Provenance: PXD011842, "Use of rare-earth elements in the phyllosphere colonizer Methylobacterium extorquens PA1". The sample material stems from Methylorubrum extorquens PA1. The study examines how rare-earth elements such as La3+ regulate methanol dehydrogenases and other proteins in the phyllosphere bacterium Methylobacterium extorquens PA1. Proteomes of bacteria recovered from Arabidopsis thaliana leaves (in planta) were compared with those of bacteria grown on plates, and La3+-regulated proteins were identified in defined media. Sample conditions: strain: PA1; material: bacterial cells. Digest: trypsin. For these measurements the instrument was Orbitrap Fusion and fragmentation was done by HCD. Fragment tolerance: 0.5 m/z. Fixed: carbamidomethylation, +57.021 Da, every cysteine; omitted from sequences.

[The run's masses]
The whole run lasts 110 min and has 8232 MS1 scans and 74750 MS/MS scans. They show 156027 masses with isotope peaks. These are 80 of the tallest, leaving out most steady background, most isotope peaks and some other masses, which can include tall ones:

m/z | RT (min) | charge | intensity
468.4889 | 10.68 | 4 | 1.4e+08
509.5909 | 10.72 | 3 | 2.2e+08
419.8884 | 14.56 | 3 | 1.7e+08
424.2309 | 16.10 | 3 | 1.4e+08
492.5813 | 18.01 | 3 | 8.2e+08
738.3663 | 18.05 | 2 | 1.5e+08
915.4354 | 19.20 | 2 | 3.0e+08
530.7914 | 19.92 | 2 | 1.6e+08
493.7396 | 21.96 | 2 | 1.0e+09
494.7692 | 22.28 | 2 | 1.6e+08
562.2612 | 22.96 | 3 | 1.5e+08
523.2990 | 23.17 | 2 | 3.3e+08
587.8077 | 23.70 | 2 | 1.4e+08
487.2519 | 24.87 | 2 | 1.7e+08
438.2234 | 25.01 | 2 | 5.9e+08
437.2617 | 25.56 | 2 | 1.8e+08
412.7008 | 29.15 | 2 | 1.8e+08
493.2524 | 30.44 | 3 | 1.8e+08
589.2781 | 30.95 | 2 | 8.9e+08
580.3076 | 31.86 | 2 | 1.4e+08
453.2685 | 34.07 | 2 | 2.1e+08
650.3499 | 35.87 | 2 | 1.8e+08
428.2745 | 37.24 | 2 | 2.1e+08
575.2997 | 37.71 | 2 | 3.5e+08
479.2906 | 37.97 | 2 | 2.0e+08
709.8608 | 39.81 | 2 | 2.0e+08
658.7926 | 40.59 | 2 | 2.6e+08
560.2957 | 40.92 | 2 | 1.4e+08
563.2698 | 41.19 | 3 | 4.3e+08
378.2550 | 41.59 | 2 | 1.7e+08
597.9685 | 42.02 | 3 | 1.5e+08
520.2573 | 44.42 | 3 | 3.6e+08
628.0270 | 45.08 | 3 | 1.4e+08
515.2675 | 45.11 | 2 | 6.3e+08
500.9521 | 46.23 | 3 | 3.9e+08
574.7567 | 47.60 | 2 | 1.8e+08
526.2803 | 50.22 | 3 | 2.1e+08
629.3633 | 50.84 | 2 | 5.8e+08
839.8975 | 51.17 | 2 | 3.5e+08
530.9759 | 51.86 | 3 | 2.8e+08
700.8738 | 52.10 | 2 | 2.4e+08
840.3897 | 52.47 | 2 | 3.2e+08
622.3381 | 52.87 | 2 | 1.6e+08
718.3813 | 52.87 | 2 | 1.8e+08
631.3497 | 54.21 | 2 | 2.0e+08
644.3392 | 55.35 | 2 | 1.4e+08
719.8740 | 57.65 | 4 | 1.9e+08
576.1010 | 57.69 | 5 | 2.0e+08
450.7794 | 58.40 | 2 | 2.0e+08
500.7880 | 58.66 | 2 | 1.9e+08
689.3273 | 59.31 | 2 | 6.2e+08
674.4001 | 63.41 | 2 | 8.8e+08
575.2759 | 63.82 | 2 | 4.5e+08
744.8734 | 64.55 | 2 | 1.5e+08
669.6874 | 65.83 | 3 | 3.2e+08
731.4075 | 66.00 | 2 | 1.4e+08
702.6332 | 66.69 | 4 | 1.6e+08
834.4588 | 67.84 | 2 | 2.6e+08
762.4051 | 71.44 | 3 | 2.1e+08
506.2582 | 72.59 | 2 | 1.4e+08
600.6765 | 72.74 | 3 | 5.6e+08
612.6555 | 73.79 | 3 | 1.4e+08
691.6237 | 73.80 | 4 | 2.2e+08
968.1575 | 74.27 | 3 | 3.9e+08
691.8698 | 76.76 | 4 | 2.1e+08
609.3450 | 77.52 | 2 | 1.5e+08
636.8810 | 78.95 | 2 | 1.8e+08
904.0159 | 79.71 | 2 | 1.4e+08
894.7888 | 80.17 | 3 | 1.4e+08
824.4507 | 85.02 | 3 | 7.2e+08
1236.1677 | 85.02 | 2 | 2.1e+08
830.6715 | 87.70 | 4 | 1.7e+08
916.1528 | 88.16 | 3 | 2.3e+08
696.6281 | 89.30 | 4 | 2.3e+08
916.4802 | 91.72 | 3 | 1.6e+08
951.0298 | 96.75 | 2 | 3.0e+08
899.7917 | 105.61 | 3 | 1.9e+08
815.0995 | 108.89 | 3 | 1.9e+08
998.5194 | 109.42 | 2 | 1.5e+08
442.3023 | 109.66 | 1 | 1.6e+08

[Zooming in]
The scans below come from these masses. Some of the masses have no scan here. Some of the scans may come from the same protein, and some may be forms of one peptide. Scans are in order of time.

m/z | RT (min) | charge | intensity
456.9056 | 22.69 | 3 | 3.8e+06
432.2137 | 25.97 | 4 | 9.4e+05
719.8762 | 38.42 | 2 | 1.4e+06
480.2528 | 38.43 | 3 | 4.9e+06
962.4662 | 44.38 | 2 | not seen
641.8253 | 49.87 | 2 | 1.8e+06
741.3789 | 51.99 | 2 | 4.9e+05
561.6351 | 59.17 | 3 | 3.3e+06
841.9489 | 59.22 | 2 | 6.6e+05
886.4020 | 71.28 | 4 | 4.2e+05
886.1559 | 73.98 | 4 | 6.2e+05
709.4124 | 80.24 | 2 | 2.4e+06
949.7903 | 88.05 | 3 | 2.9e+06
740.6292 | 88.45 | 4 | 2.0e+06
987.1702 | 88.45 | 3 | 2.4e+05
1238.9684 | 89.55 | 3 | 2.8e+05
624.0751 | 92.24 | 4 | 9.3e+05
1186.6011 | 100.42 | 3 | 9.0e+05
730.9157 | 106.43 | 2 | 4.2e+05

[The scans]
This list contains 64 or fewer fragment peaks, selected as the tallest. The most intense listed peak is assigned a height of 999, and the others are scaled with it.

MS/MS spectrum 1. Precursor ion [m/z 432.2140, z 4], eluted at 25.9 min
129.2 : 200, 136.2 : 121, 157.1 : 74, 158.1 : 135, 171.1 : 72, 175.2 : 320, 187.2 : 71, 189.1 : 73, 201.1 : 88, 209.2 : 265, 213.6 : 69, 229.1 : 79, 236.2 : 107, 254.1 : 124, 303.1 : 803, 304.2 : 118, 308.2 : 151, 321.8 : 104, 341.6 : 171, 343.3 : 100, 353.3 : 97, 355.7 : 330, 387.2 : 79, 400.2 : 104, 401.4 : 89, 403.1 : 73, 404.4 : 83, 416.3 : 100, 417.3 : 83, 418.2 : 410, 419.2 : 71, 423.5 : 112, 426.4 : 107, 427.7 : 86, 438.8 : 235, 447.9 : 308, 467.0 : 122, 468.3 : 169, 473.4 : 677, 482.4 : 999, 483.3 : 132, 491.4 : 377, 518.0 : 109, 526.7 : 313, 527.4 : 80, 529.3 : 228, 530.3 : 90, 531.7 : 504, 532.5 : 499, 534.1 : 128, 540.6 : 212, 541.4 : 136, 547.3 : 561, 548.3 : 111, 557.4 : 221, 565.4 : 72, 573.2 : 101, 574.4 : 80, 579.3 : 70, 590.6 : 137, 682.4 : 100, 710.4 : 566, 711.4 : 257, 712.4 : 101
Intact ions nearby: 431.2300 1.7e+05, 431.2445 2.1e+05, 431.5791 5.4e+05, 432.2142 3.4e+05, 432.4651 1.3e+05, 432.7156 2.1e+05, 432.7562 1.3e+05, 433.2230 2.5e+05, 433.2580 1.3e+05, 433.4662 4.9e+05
Peak labels: y(1) at 175.2, y(3) at 303.1, y(4) at 418.2, y(5) at 547.3, b(3) at 403.1, b(5) at 573.2, b(6) at 710.4, b(6)²⁺ at 355.7, b(7)²⁺ at 404.4, b(8)²⁺ at 447.9, b(9)²⁺ at 491.4, y(1)-H2O at 157.1, y(1)-NH3 at 158.1, y(2)-NH3 at 229.1, y(4)-H2O at 400.2, b(8)-H2O²⁺ at 438.8, b(9)-H2O²⁺ at 482.4, a(6) at 682.4, precursor-H2O⁴⁺ at 427.7, y(4) iso1 at 419.2, y(5) iso1 at 548.3, b(6) iso1 at 711.4
Proposed peptides:
1. MRDGIHPSSVVEDGAR | 99%

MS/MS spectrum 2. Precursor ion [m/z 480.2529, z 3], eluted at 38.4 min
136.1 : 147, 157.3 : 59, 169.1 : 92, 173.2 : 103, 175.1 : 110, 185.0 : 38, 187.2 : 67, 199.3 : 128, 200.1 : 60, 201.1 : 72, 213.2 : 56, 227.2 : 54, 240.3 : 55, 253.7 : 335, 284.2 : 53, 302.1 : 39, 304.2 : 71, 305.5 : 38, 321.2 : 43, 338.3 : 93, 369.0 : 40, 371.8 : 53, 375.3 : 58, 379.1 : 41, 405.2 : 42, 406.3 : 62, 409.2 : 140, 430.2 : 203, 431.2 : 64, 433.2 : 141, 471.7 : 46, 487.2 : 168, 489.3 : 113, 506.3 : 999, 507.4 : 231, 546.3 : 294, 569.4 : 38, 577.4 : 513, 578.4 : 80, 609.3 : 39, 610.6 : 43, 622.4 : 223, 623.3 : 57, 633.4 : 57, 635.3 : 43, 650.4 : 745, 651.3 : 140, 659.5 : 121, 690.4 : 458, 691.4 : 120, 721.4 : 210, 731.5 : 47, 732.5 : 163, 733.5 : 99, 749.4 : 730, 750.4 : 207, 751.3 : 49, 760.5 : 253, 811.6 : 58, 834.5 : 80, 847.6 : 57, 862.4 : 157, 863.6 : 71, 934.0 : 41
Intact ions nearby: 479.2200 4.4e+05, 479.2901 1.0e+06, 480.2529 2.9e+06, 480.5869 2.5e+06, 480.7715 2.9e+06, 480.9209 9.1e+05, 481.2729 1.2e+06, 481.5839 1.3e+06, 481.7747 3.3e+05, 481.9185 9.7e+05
Peak labels: y(1) at 175.1, y(2) at 338.3, y(3) at 409.2, y(4) at 506.3, y(4)²⁺ at 253.7, y(5) at 577.4, y(6) at 690.4, b(4) at 430.2, b(5) at 487.2, b(6) at 650.4, b(7) at 749.4, b(7)²⁺ at 375.3, b(8) at 862.4, y(2)-NH3 at 321.2, y(4)-NH3 at 489.3, Y immonium at 136.1, b(4) iso1 at 431.2, y(4) iso1 at 507.4, y(5) iso1 at 578.4, b(6) iso1 at 651.3, y(6) iso1 at 691.4, b(7) iso1 at 750.4, b(8) iso1 at 863.6
Proposed peptides:
1. RASDGYVLAPAYR | 99%

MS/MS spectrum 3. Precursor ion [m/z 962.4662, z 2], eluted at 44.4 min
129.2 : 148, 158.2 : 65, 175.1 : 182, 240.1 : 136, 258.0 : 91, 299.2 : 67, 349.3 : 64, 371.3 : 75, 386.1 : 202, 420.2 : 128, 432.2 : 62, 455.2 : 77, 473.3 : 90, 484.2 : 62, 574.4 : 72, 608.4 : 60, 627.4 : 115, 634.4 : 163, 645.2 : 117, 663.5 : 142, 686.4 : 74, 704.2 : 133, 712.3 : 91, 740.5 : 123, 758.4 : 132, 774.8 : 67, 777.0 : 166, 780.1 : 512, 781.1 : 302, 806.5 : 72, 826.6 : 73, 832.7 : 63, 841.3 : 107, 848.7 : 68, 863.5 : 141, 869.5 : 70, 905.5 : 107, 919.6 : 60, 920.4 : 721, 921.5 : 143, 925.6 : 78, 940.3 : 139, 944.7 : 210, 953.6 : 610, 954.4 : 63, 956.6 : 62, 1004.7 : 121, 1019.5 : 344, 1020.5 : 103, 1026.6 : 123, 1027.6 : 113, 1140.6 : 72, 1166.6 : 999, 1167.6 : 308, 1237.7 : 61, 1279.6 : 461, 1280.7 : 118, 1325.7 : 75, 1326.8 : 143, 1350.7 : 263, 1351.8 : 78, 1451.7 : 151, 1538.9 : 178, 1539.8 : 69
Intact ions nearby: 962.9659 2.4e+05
Peak labels: y(1) at 175.1, y(4) at 432.2, y(6) at 634.4, y(8) at 806.5, y(9) at 863.5, y(10) at 920.4, y(11) at 1019.5, y(12) at 1166.6, y(13) at 1279.6, y(14) at 1350.7, y(15) at 1451.7, y(16) at 1538.9, b(3) at 386.1, b(4) at 473.3, b(5) at 574.4, b(7) at 758.4, b(8) at 905.5, b(9) at 1004.7, y(1)-NH3 at 158.2, b(2)-H2O at 240.1, b(4)-H2O at 455.2, b(6)-H2O at 627.4, b(7)-H2O at 740.5, precursor-H2O²⁺ at 953.6, y(10) iso1 at 921.5, y(11) iso1 at 1020.5, y(12) iso1 at 1167.6, y(13) iso1 at 1280.7, y(14) iso1 at 1351.8, y(16) iso1 at 1539.8
Proposed peptides:
1. EKQSTAIFVGGGDMAAGER | 99%

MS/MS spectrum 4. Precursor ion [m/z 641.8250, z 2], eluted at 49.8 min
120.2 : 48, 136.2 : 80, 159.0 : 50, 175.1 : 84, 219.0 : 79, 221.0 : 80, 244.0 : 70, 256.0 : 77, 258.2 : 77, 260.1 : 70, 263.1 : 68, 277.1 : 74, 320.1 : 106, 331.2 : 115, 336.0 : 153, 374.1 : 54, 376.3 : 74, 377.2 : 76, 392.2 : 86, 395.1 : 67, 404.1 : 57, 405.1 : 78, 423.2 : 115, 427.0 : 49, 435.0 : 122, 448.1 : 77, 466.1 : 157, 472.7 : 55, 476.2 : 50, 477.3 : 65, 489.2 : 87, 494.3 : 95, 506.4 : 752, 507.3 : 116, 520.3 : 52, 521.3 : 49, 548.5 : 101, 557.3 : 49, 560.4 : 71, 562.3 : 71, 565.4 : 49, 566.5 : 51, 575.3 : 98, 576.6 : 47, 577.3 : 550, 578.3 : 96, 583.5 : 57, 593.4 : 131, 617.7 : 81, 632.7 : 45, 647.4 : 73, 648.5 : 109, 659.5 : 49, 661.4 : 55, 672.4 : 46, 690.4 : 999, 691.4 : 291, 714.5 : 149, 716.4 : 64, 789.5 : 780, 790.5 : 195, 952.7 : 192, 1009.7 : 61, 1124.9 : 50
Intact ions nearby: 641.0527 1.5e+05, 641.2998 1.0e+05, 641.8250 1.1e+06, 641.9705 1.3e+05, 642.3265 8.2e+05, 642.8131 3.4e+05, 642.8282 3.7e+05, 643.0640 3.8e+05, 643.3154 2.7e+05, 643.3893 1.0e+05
Against scan 2, this peptide measures about 156.10 Da lighter. Shared peaks include that scan's y(1), y(4), y(5) and y(6). Shifted by that mass: that scan's b(5) to 331.2 (b(4) here), b(6) to 494.3 (b(5) here), b(7) to 593.4 (b(6) here).
Peak labels: y(1) at 175.1, y(4) at 506.4, y(5) at 577.3, y(6) at 690.4, y(7) at 789.5, y(8) at 952.7, y(9) at 1009.7, b(2) at 159.0, b(4) at 331.2, b(5) at 494.3, b(6) at 593.4, y(3)-NH3 at 392.2, y(4)-NH3 at 489.2, y(5)-NH3 at 560.4, y(6)-H2O at 672.4, b(5)-H2O at 476.2, b(6)-H2O at 575.3, a(6) at 565.4, Y immonium at 136.2, y(4) iso1 at 507.3, y(5) iso1 at 578.3, y(6) iso1 at 691.4, y(7) iso1 at 790.5
Proposed peptides:
1. ASDGYVLAPAYR | 99%

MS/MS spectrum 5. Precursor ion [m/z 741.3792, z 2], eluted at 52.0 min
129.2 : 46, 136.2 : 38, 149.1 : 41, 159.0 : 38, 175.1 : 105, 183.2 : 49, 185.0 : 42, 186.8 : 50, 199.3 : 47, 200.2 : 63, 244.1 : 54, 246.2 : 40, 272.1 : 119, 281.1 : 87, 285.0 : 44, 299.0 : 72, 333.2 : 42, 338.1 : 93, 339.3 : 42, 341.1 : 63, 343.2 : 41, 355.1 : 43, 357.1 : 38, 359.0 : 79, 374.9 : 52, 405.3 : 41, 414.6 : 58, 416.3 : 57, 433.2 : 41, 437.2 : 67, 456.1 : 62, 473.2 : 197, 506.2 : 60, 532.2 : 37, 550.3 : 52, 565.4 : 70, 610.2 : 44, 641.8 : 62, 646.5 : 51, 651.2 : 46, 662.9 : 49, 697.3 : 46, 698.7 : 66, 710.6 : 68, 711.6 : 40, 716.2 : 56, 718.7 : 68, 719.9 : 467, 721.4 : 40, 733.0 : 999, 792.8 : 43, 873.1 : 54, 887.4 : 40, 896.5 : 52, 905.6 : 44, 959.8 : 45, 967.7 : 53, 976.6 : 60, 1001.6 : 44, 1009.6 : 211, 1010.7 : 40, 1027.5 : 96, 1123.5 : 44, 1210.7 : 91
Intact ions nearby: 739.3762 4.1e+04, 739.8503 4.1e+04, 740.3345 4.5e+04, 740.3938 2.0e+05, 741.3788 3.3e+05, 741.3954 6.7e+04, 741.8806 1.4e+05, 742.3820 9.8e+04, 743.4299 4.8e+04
Against scan 2, this peptide measures about 43.01 Da heavier. The peaks in common include that scan's y(1), y(2) and y(4). Moved by the same mass: scan 2's b(4) to 473.2, b(8) to 905.6.
Peak labels: y(1) at 175.1, y(2) at 338.1, y(4) at 506.2, y(9) at 1009.6, y(12)²⁺ at 641.8, b(1) at 200.2, b(4) at 473.2, b(8) at 905.6, b(9) at 976.6, b(3)-NH3 at 341.1, b(4)-NH3 at 456.1, b(8)-H2O at 887.4, Y immonium at 136.2, y(9) iso1 at 1010.7
Proposed peptides:
1. (+43.01)-RASDGYVLAPAYR | 85%
2. none of these | 15%

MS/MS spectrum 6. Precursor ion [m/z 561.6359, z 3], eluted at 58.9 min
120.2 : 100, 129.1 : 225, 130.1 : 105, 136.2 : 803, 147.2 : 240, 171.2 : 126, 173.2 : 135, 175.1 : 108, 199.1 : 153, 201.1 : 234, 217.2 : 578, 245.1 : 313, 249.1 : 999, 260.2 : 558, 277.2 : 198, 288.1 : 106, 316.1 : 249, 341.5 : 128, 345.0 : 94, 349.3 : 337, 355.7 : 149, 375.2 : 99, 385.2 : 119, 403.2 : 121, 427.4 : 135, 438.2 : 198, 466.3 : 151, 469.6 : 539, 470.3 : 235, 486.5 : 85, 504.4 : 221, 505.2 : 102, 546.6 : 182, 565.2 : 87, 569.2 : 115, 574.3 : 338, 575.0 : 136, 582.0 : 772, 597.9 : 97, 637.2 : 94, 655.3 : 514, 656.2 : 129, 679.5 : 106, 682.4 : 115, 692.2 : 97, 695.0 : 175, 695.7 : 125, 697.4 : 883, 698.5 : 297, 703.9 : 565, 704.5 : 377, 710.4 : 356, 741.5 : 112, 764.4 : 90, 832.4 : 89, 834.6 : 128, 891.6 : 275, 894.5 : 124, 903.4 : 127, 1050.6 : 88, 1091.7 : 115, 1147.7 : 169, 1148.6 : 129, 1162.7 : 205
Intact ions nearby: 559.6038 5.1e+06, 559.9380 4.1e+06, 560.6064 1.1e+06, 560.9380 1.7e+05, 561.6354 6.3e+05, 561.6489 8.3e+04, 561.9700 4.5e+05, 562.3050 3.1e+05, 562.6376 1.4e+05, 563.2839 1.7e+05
Peak labels: y(1) at 147.2, y(2) at 260.2, y(3) at 375.2, y(6) at 697.4, y(6)²⁺ at 349.3, y(7) at 834.6, y(8) at 891.6, y(10) at 1091.7, y(10)²⁺ at 546.6, y(11) at 1162.7, y(11)²⁺ at 582.0, y(13)²⁺ at 703.9, y(13)³⁺ at 469.6, b(2) at 277.2, y(1)-H2O at 129.1, b(5)-H2O at 574.3, a(2) at 249.1, y(12)²⁺ or b(12)²⁺ at 655.3, F immonium at 120.2, Y immonium at 136.2, y(6) iso1 at 698.5
Proposed peptides:
1. IYPFASIGHPPQDLK | 99%

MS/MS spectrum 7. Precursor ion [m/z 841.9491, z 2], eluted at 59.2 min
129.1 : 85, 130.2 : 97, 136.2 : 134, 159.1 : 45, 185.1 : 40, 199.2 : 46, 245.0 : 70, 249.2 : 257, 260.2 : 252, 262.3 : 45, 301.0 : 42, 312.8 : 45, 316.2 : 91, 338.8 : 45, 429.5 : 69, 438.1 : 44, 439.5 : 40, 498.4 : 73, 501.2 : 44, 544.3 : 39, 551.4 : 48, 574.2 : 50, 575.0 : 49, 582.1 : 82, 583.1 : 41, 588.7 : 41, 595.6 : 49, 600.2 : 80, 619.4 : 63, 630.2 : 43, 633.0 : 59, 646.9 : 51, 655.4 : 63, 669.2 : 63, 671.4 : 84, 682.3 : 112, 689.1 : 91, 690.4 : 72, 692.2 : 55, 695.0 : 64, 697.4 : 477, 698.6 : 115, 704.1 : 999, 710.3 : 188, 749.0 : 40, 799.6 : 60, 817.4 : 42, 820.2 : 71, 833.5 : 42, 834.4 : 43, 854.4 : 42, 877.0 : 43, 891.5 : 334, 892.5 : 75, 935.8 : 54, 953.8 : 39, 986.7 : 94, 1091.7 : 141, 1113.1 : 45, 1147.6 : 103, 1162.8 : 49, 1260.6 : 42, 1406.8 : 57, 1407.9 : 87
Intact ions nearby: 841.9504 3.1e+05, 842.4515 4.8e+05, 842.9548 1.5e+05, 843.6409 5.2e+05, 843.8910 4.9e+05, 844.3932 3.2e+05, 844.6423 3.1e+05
The same neutral mass as scan 6, at another charge and at about the same time. The peaks in common include scan 6's y(2), y(6), y(7), y(8), y(10) and y(13)²⁺.
Peak labels: y(2) at 260.2, y(5) at 600.2, y(6) at 697.4, y(7) at 834.4, y(8) at 891.5, y(10) at 1091.7, y(13)²⁺ at 704.1, y(1)-H2O at 129.1, y(1)-NH3 at 130.2, y(7)-NH3 at 817.4, a(2) at 249.2, y(11)²⁺ or b(11)-H2O²⁺ at 582.1, b(9) or y(9)-H2O at 986.7, Y immonium at 136.2, y(6) iso1 at 698.6, y(8) iso1 at 892.5
Proposed peptides:
1. IYPFASIGHPPQDLK | 99%

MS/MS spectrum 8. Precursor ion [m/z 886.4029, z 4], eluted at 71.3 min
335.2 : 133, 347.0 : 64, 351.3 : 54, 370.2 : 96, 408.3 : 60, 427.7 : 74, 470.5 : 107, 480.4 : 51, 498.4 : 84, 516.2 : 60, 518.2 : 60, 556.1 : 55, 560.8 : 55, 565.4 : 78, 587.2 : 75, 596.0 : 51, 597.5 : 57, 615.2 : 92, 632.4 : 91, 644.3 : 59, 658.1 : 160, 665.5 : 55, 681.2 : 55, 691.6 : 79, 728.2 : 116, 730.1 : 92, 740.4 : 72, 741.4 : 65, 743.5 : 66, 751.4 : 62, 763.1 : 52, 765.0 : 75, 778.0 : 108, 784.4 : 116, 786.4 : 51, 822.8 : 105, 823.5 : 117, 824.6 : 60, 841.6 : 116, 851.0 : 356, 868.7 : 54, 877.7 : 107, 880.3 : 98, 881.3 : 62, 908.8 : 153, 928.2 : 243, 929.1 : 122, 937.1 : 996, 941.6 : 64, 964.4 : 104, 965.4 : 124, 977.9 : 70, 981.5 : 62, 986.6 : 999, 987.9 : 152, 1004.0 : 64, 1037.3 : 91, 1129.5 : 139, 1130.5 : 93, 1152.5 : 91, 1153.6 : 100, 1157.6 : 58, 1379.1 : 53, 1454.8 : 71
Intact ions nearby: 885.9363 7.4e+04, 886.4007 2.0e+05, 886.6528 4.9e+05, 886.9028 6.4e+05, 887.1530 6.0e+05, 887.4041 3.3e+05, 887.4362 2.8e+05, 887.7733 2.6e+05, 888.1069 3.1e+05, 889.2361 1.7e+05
Peak labels: y(2) at 335.2, y(4) at 587.2, y(5) at 644.3, y(6) at 743.5, y(7) at 880.3, y(10) at 1152.5, y(15)²⁺ at 851.0, y(17)²⁺ at 937.1, y(18)²⁺ at 986.6, y(18)³⁺ at 658.1, y(27)²⁺ at 1379.1, b(5) at 518.2, b(6) at 632.4, b(13) at 1129.5, b(6)-NH3 at 615.2, b(16)-H2O at 1454.8, y(7) iso1 at 881.3, b(13) iso1 at 1130.5
Proposed peptides:
1. EGVTMNPGTAGGGLETVVGN(+0.98)GCAFLANSHVGHDCR | 75%
2. EGVTMNPGTAGGGLETVVGNGCAFLAN(+0.98)SHVGHDCR | 10%
3. none of these | 15%
These differ only in where the modification sits.

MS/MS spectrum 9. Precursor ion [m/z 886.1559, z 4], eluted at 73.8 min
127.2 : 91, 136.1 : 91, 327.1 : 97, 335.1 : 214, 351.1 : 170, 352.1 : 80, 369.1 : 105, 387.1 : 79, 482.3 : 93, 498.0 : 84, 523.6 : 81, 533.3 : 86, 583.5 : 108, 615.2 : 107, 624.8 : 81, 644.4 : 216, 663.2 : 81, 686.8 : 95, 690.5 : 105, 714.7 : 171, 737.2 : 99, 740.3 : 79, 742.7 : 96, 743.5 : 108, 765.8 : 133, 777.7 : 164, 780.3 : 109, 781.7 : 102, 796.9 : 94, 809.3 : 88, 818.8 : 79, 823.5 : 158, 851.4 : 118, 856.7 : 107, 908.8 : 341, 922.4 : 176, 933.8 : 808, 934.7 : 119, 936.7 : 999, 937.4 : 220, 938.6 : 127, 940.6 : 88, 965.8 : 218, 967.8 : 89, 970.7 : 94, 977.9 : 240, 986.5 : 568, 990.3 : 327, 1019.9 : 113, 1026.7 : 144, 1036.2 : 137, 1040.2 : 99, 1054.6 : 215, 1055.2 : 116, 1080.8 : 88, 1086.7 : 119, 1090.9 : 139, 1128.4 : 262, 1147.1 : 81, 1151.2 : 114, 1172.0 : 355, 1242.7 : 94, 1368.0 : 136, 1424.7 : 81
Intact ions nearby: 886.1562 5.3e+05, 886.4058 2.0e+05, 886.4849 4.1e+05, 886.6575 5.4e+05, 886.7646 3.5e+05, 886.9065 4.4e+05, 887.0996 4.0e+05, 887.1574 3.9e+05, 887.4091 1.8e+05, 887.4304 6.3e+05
Peak labels: y(2) at 335.1, y(5) at 644.4, y(6) at 743.5, y(17)²⁺ at 936.7, y(17)³⁺ at 624.8, b(4) at 387.1, b(14) at 1242.7, y(19)-H2O²⁺ at 1026.7, b(4)-H2O at 369.1, b(6)-NH3 at 615.2, b(12)-H2O at 1054.6
Proposed peptides:
1. EGVTMNPGTAGGGLETVVGNGCAFLANSHVGHDCR | 90%

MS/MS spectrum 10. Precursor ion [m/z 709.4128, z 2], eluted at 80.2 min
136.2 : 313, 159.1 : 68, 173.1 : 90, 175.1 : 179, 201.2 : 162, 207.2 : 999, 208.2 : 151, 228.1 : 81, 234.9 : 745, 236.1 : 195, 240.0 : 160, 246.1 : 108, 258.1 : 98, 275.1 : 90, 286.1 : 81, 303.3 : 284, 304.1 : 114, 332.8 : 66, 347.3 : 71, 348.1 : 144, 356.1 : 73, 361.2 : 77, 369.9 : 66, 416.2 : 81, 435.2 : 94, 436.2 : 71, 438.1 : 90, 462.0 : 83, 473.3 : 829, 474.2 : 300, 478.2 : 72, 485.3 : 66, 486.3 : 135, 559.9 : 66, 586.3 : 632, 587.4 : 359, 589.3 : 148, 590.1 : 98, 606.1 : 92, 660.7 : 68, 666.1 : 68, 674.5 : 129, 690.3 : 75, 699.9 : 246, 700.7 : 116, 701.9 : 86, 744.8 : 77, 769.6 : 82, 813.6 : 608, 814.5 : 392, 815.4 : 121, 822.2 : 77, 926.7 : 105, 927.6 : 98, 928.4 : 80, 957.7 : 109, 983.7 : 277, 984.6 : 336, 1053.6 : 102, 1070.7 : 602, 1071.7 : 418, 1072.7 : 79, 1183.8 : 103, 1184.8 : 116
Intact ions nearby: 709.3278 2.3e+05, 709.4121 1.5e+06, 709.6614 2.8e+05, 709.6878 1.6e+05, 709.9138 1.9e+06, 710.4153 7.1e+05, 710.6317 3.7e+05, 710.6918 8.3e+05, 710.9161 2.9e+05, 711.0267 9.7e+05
Peak labels: y(1) at 175.1, y(2) at 303.3, y(3) at 416.2, y(4) at 473.3, y(5) at 586.3, y(7) at 813.6, y(8) at 926.7, y(9) at 983.7, y(10) at 1070.7, y(11) at 1183.8, b(2) at 234.9, b(3) at 348.1, b(4) at 435.2, y(10)-NH3 at 1053.6, b(10)-H2O at 984.6, a(2) at 207.2, Y immonium at 136.2, y(4) iso1 at 474.2, y(7) iso1 at 814.5, y(10) iso1 at 1071.7
Proposed peptides:
1. AYLSGLNIIGLQR | 99%

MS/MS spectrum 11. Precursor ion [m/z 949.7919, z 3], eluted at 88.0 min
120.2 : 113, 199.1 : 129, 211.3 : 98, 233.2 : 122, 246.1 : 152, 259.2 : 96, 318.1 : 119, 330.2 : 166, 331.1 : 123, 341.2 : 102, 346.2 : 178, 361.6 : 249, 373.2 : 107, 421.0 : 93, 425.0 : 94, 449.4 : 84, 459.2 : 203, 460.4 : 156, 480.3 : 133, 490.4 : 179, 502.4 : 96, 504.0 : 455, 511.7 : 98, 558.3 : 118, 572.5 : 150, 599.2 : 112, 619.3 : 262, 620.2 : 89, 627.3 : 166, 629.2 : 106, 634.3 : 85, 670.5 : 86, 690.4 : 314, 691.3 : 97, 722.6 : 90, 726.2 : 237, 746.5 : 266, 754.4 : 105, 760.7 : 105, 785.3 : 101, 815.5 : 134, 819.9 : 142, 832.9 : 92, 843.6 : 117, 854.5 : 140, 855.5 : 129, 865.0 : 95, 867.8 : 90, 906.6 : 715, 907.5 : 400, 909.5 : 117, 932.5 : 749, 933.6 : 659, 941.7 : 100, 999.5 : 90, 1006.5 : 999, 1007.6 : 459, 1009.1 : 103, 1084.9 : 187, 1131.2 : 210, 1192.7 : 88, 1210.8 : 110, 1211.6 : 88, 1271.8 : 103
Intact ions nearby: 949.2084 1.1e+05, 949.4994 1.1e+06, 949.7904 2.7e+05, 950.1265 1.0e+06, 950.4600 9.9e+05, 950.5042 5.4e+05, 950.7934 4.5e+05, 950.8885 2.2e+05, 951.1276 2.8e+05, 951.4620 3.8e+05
Peak labels: y(3) at 346.2, y(4) at 459.2, y(5) at 558.3, y(7) at 746.5, y(8) at 909.5, y(9) at 1006.5, y(9)²⁺ at 504.0, b(5) at 480.3, b(6) at 627.3, b(7) at 726.2, b(9)²⁺ at 421.0, b(14)²⁺ at 670.5, b(16)²⁺ at 785.3, b(17)²⁺ at 865.0, F immonium at 120.2, y(9) iso1 at 1007.6
Proposed peptides:
1. VGDHAFVGGLSGLENDCIPYGMVLGNR | 99%

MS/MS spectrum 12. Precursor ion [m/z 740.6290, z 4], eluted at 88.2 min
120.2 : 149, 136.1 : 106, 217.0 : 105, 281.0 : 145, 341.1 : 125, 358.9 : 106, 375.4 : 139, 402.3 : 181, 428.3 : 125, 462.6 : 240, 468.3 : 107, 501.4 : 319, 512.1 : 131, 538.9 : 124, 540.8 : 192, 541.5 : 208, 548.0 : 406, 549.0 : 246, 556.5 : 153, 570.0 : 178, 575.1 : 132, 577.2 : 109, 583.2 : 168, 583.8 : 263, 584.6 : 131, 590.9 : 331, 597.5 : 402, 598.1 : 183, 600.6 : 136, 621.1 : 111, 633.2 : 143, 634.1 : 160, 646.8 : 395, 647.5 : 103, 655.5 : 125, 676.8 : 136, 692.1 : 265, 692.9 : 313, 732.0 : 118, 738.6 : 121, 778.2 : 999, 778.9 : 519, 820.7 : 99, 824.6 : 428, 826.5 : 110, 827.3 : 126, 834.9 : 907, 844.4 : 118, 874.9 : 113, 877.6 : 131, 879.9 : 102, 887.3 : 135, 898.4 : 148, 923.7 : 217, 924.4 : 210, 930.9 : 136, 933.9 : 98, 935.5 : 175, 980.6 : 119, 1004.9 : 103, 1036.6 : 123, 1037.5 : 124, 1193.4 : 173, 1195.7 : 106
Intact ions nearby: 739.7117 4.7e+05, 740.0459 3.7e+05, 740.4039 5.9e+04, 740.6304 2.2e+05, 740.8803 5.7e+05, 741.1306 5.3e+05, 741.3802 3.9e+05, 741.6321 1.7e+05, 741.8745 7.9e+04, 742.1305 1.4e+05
Peak labels: y(4) at 402.3, y(5) at 501.4, y(6) at 600.6, y(8) at 824.6, y(9) at 923.7, y(10) at 1036.6, y(13)²⁺ at 692.1, y(15)²⁺ at 778.2, y(16)²⁺ at 834.9, y(18)²⁺ at 933.9, y(23)²⁺ at 1193.4, y(26)³⁺ at 930.9, b(10)²⁺ at 548.0, b(11)²⁺ at 597.5, b(12)²⁺ at 646.8, b(14)²⁺ at 732.0, F immonium at 120.2
Proposed peptides:
1. IGPFCHIGPDVVLGDGCELVSHVVVAGR | 99%

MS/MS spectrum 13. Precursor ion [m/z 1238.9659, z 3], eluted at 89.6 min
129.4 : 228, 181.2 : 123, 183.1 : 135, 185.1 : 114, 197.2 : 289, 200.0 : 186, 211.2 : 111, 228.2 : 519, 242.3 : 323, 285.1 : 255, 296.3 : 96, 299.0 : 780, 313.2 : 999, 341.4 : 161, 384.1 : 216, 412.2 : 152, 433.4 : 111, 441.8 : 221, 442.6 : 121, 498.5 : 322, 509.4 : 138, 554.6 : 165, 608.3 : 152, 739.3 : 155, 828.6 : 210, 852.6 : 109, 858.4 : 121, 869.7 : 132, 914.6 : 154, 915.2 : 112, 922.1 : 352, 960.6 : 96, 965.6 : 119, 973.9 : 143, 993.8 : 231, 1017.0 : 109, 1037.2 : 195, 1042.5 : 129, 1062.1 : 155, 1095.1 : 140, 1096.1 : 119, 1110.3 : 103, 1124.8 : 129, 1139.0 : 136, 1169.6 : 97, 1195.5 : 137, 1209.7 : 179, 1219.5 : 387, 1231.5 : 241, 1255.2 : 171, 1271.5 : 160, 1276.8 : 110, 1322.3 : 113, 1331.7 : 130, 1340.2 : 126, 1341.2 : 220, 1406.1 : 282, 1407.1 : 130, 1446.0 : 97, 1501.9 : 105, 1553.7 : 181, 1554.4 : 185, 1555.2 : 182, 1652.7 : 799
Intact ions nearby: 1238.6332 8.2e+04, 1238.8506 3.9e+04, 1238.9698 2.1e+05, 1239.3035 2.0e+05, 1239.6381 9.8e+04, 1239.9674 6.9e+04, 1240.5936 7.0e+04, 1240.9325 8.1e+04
Peak labels: y(8)²⁺ at 441.8, y(9)²⁺ at 498.5, y(20)²⁺ at 1095.1, y(26)²⁺ at 1340.2, y(27)²⁺ at 1406.1, y(30)²⁺ at 1554.4, y(32)²⁺ at 1652.7, b(2) at 185.1, b(3) at 242.3, b(4) at 313.2, b(5) at 412.2, b(6) at 509.4, b(7) at 608.3
Proposed peptides:
1. AIGAVPVPTVMN(+0.98)GGGFGPTGNDYYGNVLLATPQGPRR | 70%
2. none of these | 30%

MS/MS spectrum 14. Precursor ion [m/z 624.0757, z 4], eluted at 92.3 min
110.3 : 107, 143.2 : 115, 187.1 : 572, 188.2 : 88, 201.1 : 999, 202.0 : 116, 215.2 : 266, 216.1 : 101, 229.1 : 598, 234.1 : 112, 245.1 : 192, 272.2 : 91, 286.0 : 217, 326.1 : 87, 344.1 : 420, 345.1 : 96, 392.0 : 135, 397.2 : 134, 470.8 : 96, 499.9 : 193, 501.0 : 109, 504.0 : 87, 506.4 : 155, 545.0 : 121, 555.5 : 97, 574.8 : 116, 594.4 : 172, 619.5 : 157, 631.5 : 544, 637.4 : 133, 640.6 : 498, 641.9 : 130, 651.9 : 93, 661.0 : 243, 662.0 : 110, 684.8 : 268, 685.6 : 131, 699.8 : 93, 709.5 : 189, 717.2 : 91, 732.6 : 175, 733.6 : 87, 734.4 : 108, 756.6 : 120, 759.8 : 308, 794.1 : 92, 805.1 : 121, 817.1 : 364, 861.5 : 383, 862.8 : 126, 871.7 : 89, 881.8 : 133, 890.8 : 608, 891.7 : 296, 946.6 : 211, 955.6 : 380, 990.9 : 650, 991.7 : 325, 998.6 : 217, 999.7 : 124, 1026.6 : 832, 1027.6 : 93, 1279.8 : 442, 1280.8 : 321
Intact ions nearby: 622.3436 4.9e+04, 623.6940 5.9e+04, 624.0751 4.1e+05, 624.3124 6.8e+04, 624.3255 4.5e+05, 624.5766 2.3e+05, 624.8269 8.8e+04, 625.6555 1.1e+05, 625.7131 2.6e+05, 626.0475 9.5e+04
Peak labels: y(4) at 506.4, y(6) at 732.6, y(7) at 861.5, y(8) at 998.6, y(8)²⁺ at 499.9, y(11) at 1279.8, y(11)²⁺ at 640.6, y(13)²⁺ at 759.8, y(15)²⁺ at 890.8, y(17)²⁺ at 990.9, y(17)³⁺ at 661.0, b(2) at 229.1, b(3) at 344.1, b(3)-H2O at 326.1, a(2) at 201.1, y(14)³⁺ or b(15)³⁺ at 545.0, y(14)²⁺ or b(15)²⁺ at 817.1, b(16)²⁺ or y(15)-H2O²⁺ at 881.8, H immonium at 110.3, y(6) iso1 at 733.6, y(8) iso1 at 999.7, y(11) iso1 at 1280.8
Proposed peptides:
1. VEDVAAEFDTHPAIHEILAFIR | 99%

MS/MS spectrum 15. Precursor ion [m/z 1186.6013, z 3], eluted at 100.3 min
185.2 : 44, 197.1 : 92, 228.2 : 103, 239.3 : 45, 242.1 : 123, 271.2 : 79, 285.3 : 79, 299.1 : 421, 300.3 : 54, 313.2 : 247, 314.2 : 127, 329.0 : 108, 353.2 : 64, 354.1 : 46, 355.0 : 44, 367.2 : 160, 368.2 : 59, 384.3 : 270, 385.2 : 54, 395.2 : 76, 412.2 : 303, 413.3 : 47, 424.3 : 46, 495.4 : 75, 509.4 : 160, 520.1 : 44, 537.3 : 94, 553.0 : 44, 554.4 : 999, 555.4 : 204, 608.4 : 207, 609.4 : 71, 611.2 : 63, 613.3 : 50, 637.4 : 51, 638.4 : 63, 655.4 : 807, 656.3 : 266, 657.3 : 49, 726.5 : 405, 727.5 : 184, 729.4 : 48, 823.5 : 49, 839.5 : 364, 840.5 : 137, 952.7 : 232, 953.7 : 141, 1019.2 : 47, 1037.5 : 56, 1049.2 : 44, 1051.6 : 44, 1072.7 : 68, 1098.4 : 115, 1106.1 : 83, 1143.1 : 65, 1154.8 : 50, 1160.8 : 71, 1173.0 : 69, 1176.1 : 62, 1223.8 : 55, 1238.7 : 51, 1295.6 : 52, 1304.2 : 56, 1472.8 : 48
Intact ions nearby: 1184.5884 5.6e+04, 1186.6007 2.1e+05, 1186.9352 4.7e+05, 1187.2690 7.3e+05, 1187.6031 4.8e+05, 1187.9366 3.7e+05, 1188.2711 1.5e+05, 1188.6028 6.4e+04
Peak labels: y(3) at 329.0, y(5) at 554.4, y(6) at 655.4, y(7) at 726.5, y(8) at 839.5, y(9) at 952.7, y(10) at 1051.6, y(23)²⁺ at 1176.1, b(2) at 185.2, b(3) at 242.1, b(4) at 313.2, b(5) at 412.2, b(6) at 509.4, b(7) at 608.4, y(5)-NH3 at 537.3, y(6)-H2O at 637.4, y(6)-NH3 at 638.4, a(5) at 384.3, b(5) iso1 at 413.3, y(5) iso1 at 555.4, b(7) iso1 at 609.4, y(6) iso1 at 656.3, y(7) iso1 at 727.5, y(8) iso1 at 840.5, y(9) iso1 at 953.7
Proposed peptides:
1. AIGAVPVPTVMNGGGFGPTGNDYYGNVLLATPQGPR | 90%

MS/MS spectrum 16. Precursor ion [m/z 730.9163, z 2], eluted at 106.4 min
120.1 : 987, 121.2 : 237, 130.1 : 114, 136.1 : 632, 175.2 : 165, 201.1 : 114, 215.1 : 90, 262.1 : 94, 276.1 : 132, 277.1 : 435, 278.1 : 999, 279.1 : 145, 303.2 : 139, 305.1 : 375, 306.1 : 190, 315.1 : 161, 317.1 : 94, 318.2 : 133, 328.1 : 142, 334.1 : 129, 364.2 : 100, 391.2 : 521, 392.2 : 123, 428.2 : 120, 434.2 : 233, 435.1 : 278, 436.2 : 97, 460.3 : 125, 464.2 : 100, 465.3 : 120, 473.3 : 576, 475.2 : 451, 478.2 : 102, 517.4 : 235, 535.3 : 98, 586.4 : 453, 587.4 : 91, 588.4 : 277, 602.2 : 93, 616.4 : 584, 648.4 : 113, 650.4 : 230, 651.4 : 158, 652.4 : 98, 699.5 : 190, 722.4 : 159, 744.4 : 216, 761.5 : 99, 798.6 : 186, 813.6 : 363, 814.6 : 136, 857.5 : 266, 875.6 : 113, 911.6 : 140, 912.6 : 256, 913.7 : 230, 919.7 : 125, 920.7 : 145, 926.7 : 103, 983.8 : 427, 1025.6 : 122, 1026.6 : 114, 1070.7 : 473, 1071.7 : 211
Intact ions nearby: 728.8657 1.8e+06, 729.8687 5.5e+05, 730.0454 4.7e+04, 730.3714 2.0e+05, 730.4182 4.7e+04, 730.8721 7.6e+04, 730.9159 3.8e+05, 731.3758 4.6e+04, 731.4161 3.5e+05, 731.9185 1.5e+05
Relative to scan 10, the neutral mass is about 43.01 Da heavier. The peaks in common include that scan's y(1), y(2), y(4), y(5), y(7), y(8), y(9) and y(10). Shifted by that mass: that scan's b(2) to 278.1, b(3) to 391.2, b(4) to 478.2.
Peak labels: y(1) at 175.2, y(2) at 303.2, y(4) at 473.3, y(5) at 586.4, y(6) at 699.5, y(7) at 813.6, y(8) at 926.7, y(9) at 983.8, y(10) at 1070.7, b(2) at 278.1, b(3) at 391.2, b(4) at 478.2, b(5) at 535.3, b(6) at 648.4, b(8) at 875.6, b(4)-H2O at 460.3, b(5)-H2O at 517.4, b(7)-H2O at 744.4, b(8)-H2O at 857.5, Y immonium at 136.1, b(3) iso1 at 392.2, y(5) iso1 at 587.4, y(7) iso1 at 814.6, y(10) iso1 at 1071.7
Proposed peptides:
1. (+43.01)-AYLSGLNIIGLQR | 85%
2. none of these | 15%

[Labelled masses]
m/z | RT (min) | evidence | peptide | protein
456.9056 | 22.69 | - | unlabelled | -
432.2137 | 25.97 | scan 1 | MRDGIHPSSVVEDGAR | lpxA
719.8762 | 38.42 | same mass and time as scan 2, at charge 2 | RASDGYVLAPAYR | Uncharacterized protein (A0A1S1P5M9)
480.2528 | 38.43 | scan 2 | RASDGYVLAPAYR | Uncharacterized protein (A0A1S1P5M9)
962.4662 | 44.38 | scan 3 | EKQSTAIFVGGGDMAAGER | mtdA
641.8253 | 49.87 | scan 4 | ASDGYVLAPAYR | Uncharacterized protein (A0A1S1P5M9)
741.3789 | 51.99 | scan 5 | (+43.01)-RASDGYVLAPAYR | Uncharacterized protein (A0A1S1P5M9)
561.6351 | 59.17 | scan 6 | IYPFASIGHPPQDLK | lpxA
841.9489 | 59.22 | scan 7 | IYPFASIGHPPQDLK | lpxA
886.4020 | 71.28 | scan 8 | EGVTMNPGTAGGGLETVVGN(+0.98)GCAFLANSHVGHDCR (site uncertain) | lpxA
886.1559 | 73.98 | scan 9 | EGVTMNPGTAGGGLETVVGNGCAFLANSHVGHDCR | lpxA
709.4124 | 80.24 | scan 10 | AYLSGLNIIGLQR | lpxA
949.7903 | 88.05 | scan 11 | VGDHAFVGGLSGLENDCIPYGMVLGNR | lpxA
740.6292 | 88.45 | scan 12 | IGPFCHIGPDVVLGDGCELVSHVVVAGR | lpxA
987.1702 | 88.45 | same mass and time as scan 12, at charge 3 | IGPFCHIGPDVVLGDGCELVSHVVVAGR | lpxA
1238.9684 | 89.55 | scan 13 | AIGAVPVPTVMN(+0.98)GGGFGPTGNDYYGNVLLATPQGPRR (uncertain) | Uncharacterized protein (A0A1S1P5M9), if the peptide is right
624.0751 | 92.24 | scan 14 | VEDVAAEFDTHPAIHEILAFIR | lpxA
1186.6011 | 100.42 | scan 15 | AIGAVPVPTVMNGGGFGPTGNDYYGNVLLATPQGPR | Uncharacterized protein (A0A1S1P5M9)
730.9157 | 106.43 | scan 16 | (+43.01)-AYLSGLNIIGLQR | lpxA

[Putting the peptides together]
- Scans 1, 6, 7, 8, 9, 10, 11, 12, 14 and 16: 7 peptides of Acyl-[acyl-carrier-protein]--UDP-N-acetylglucosamine O-acyltransferase (lpxA, B7KUW6, Methylorubrum extorquens). These scans cover residues 1-16, 23-50, 59-73, 91-125, 162-201 and 230-251 of its 268 residues.
- Scans 2, 4, 5 and 15: 3 peptides of Uncharacterized protein (BK022_11930, A0A1S1P5M9, Methylorubrum extorquens). These scans cover residues 62-110 of its 115 residues. Scan 13 may belong here too.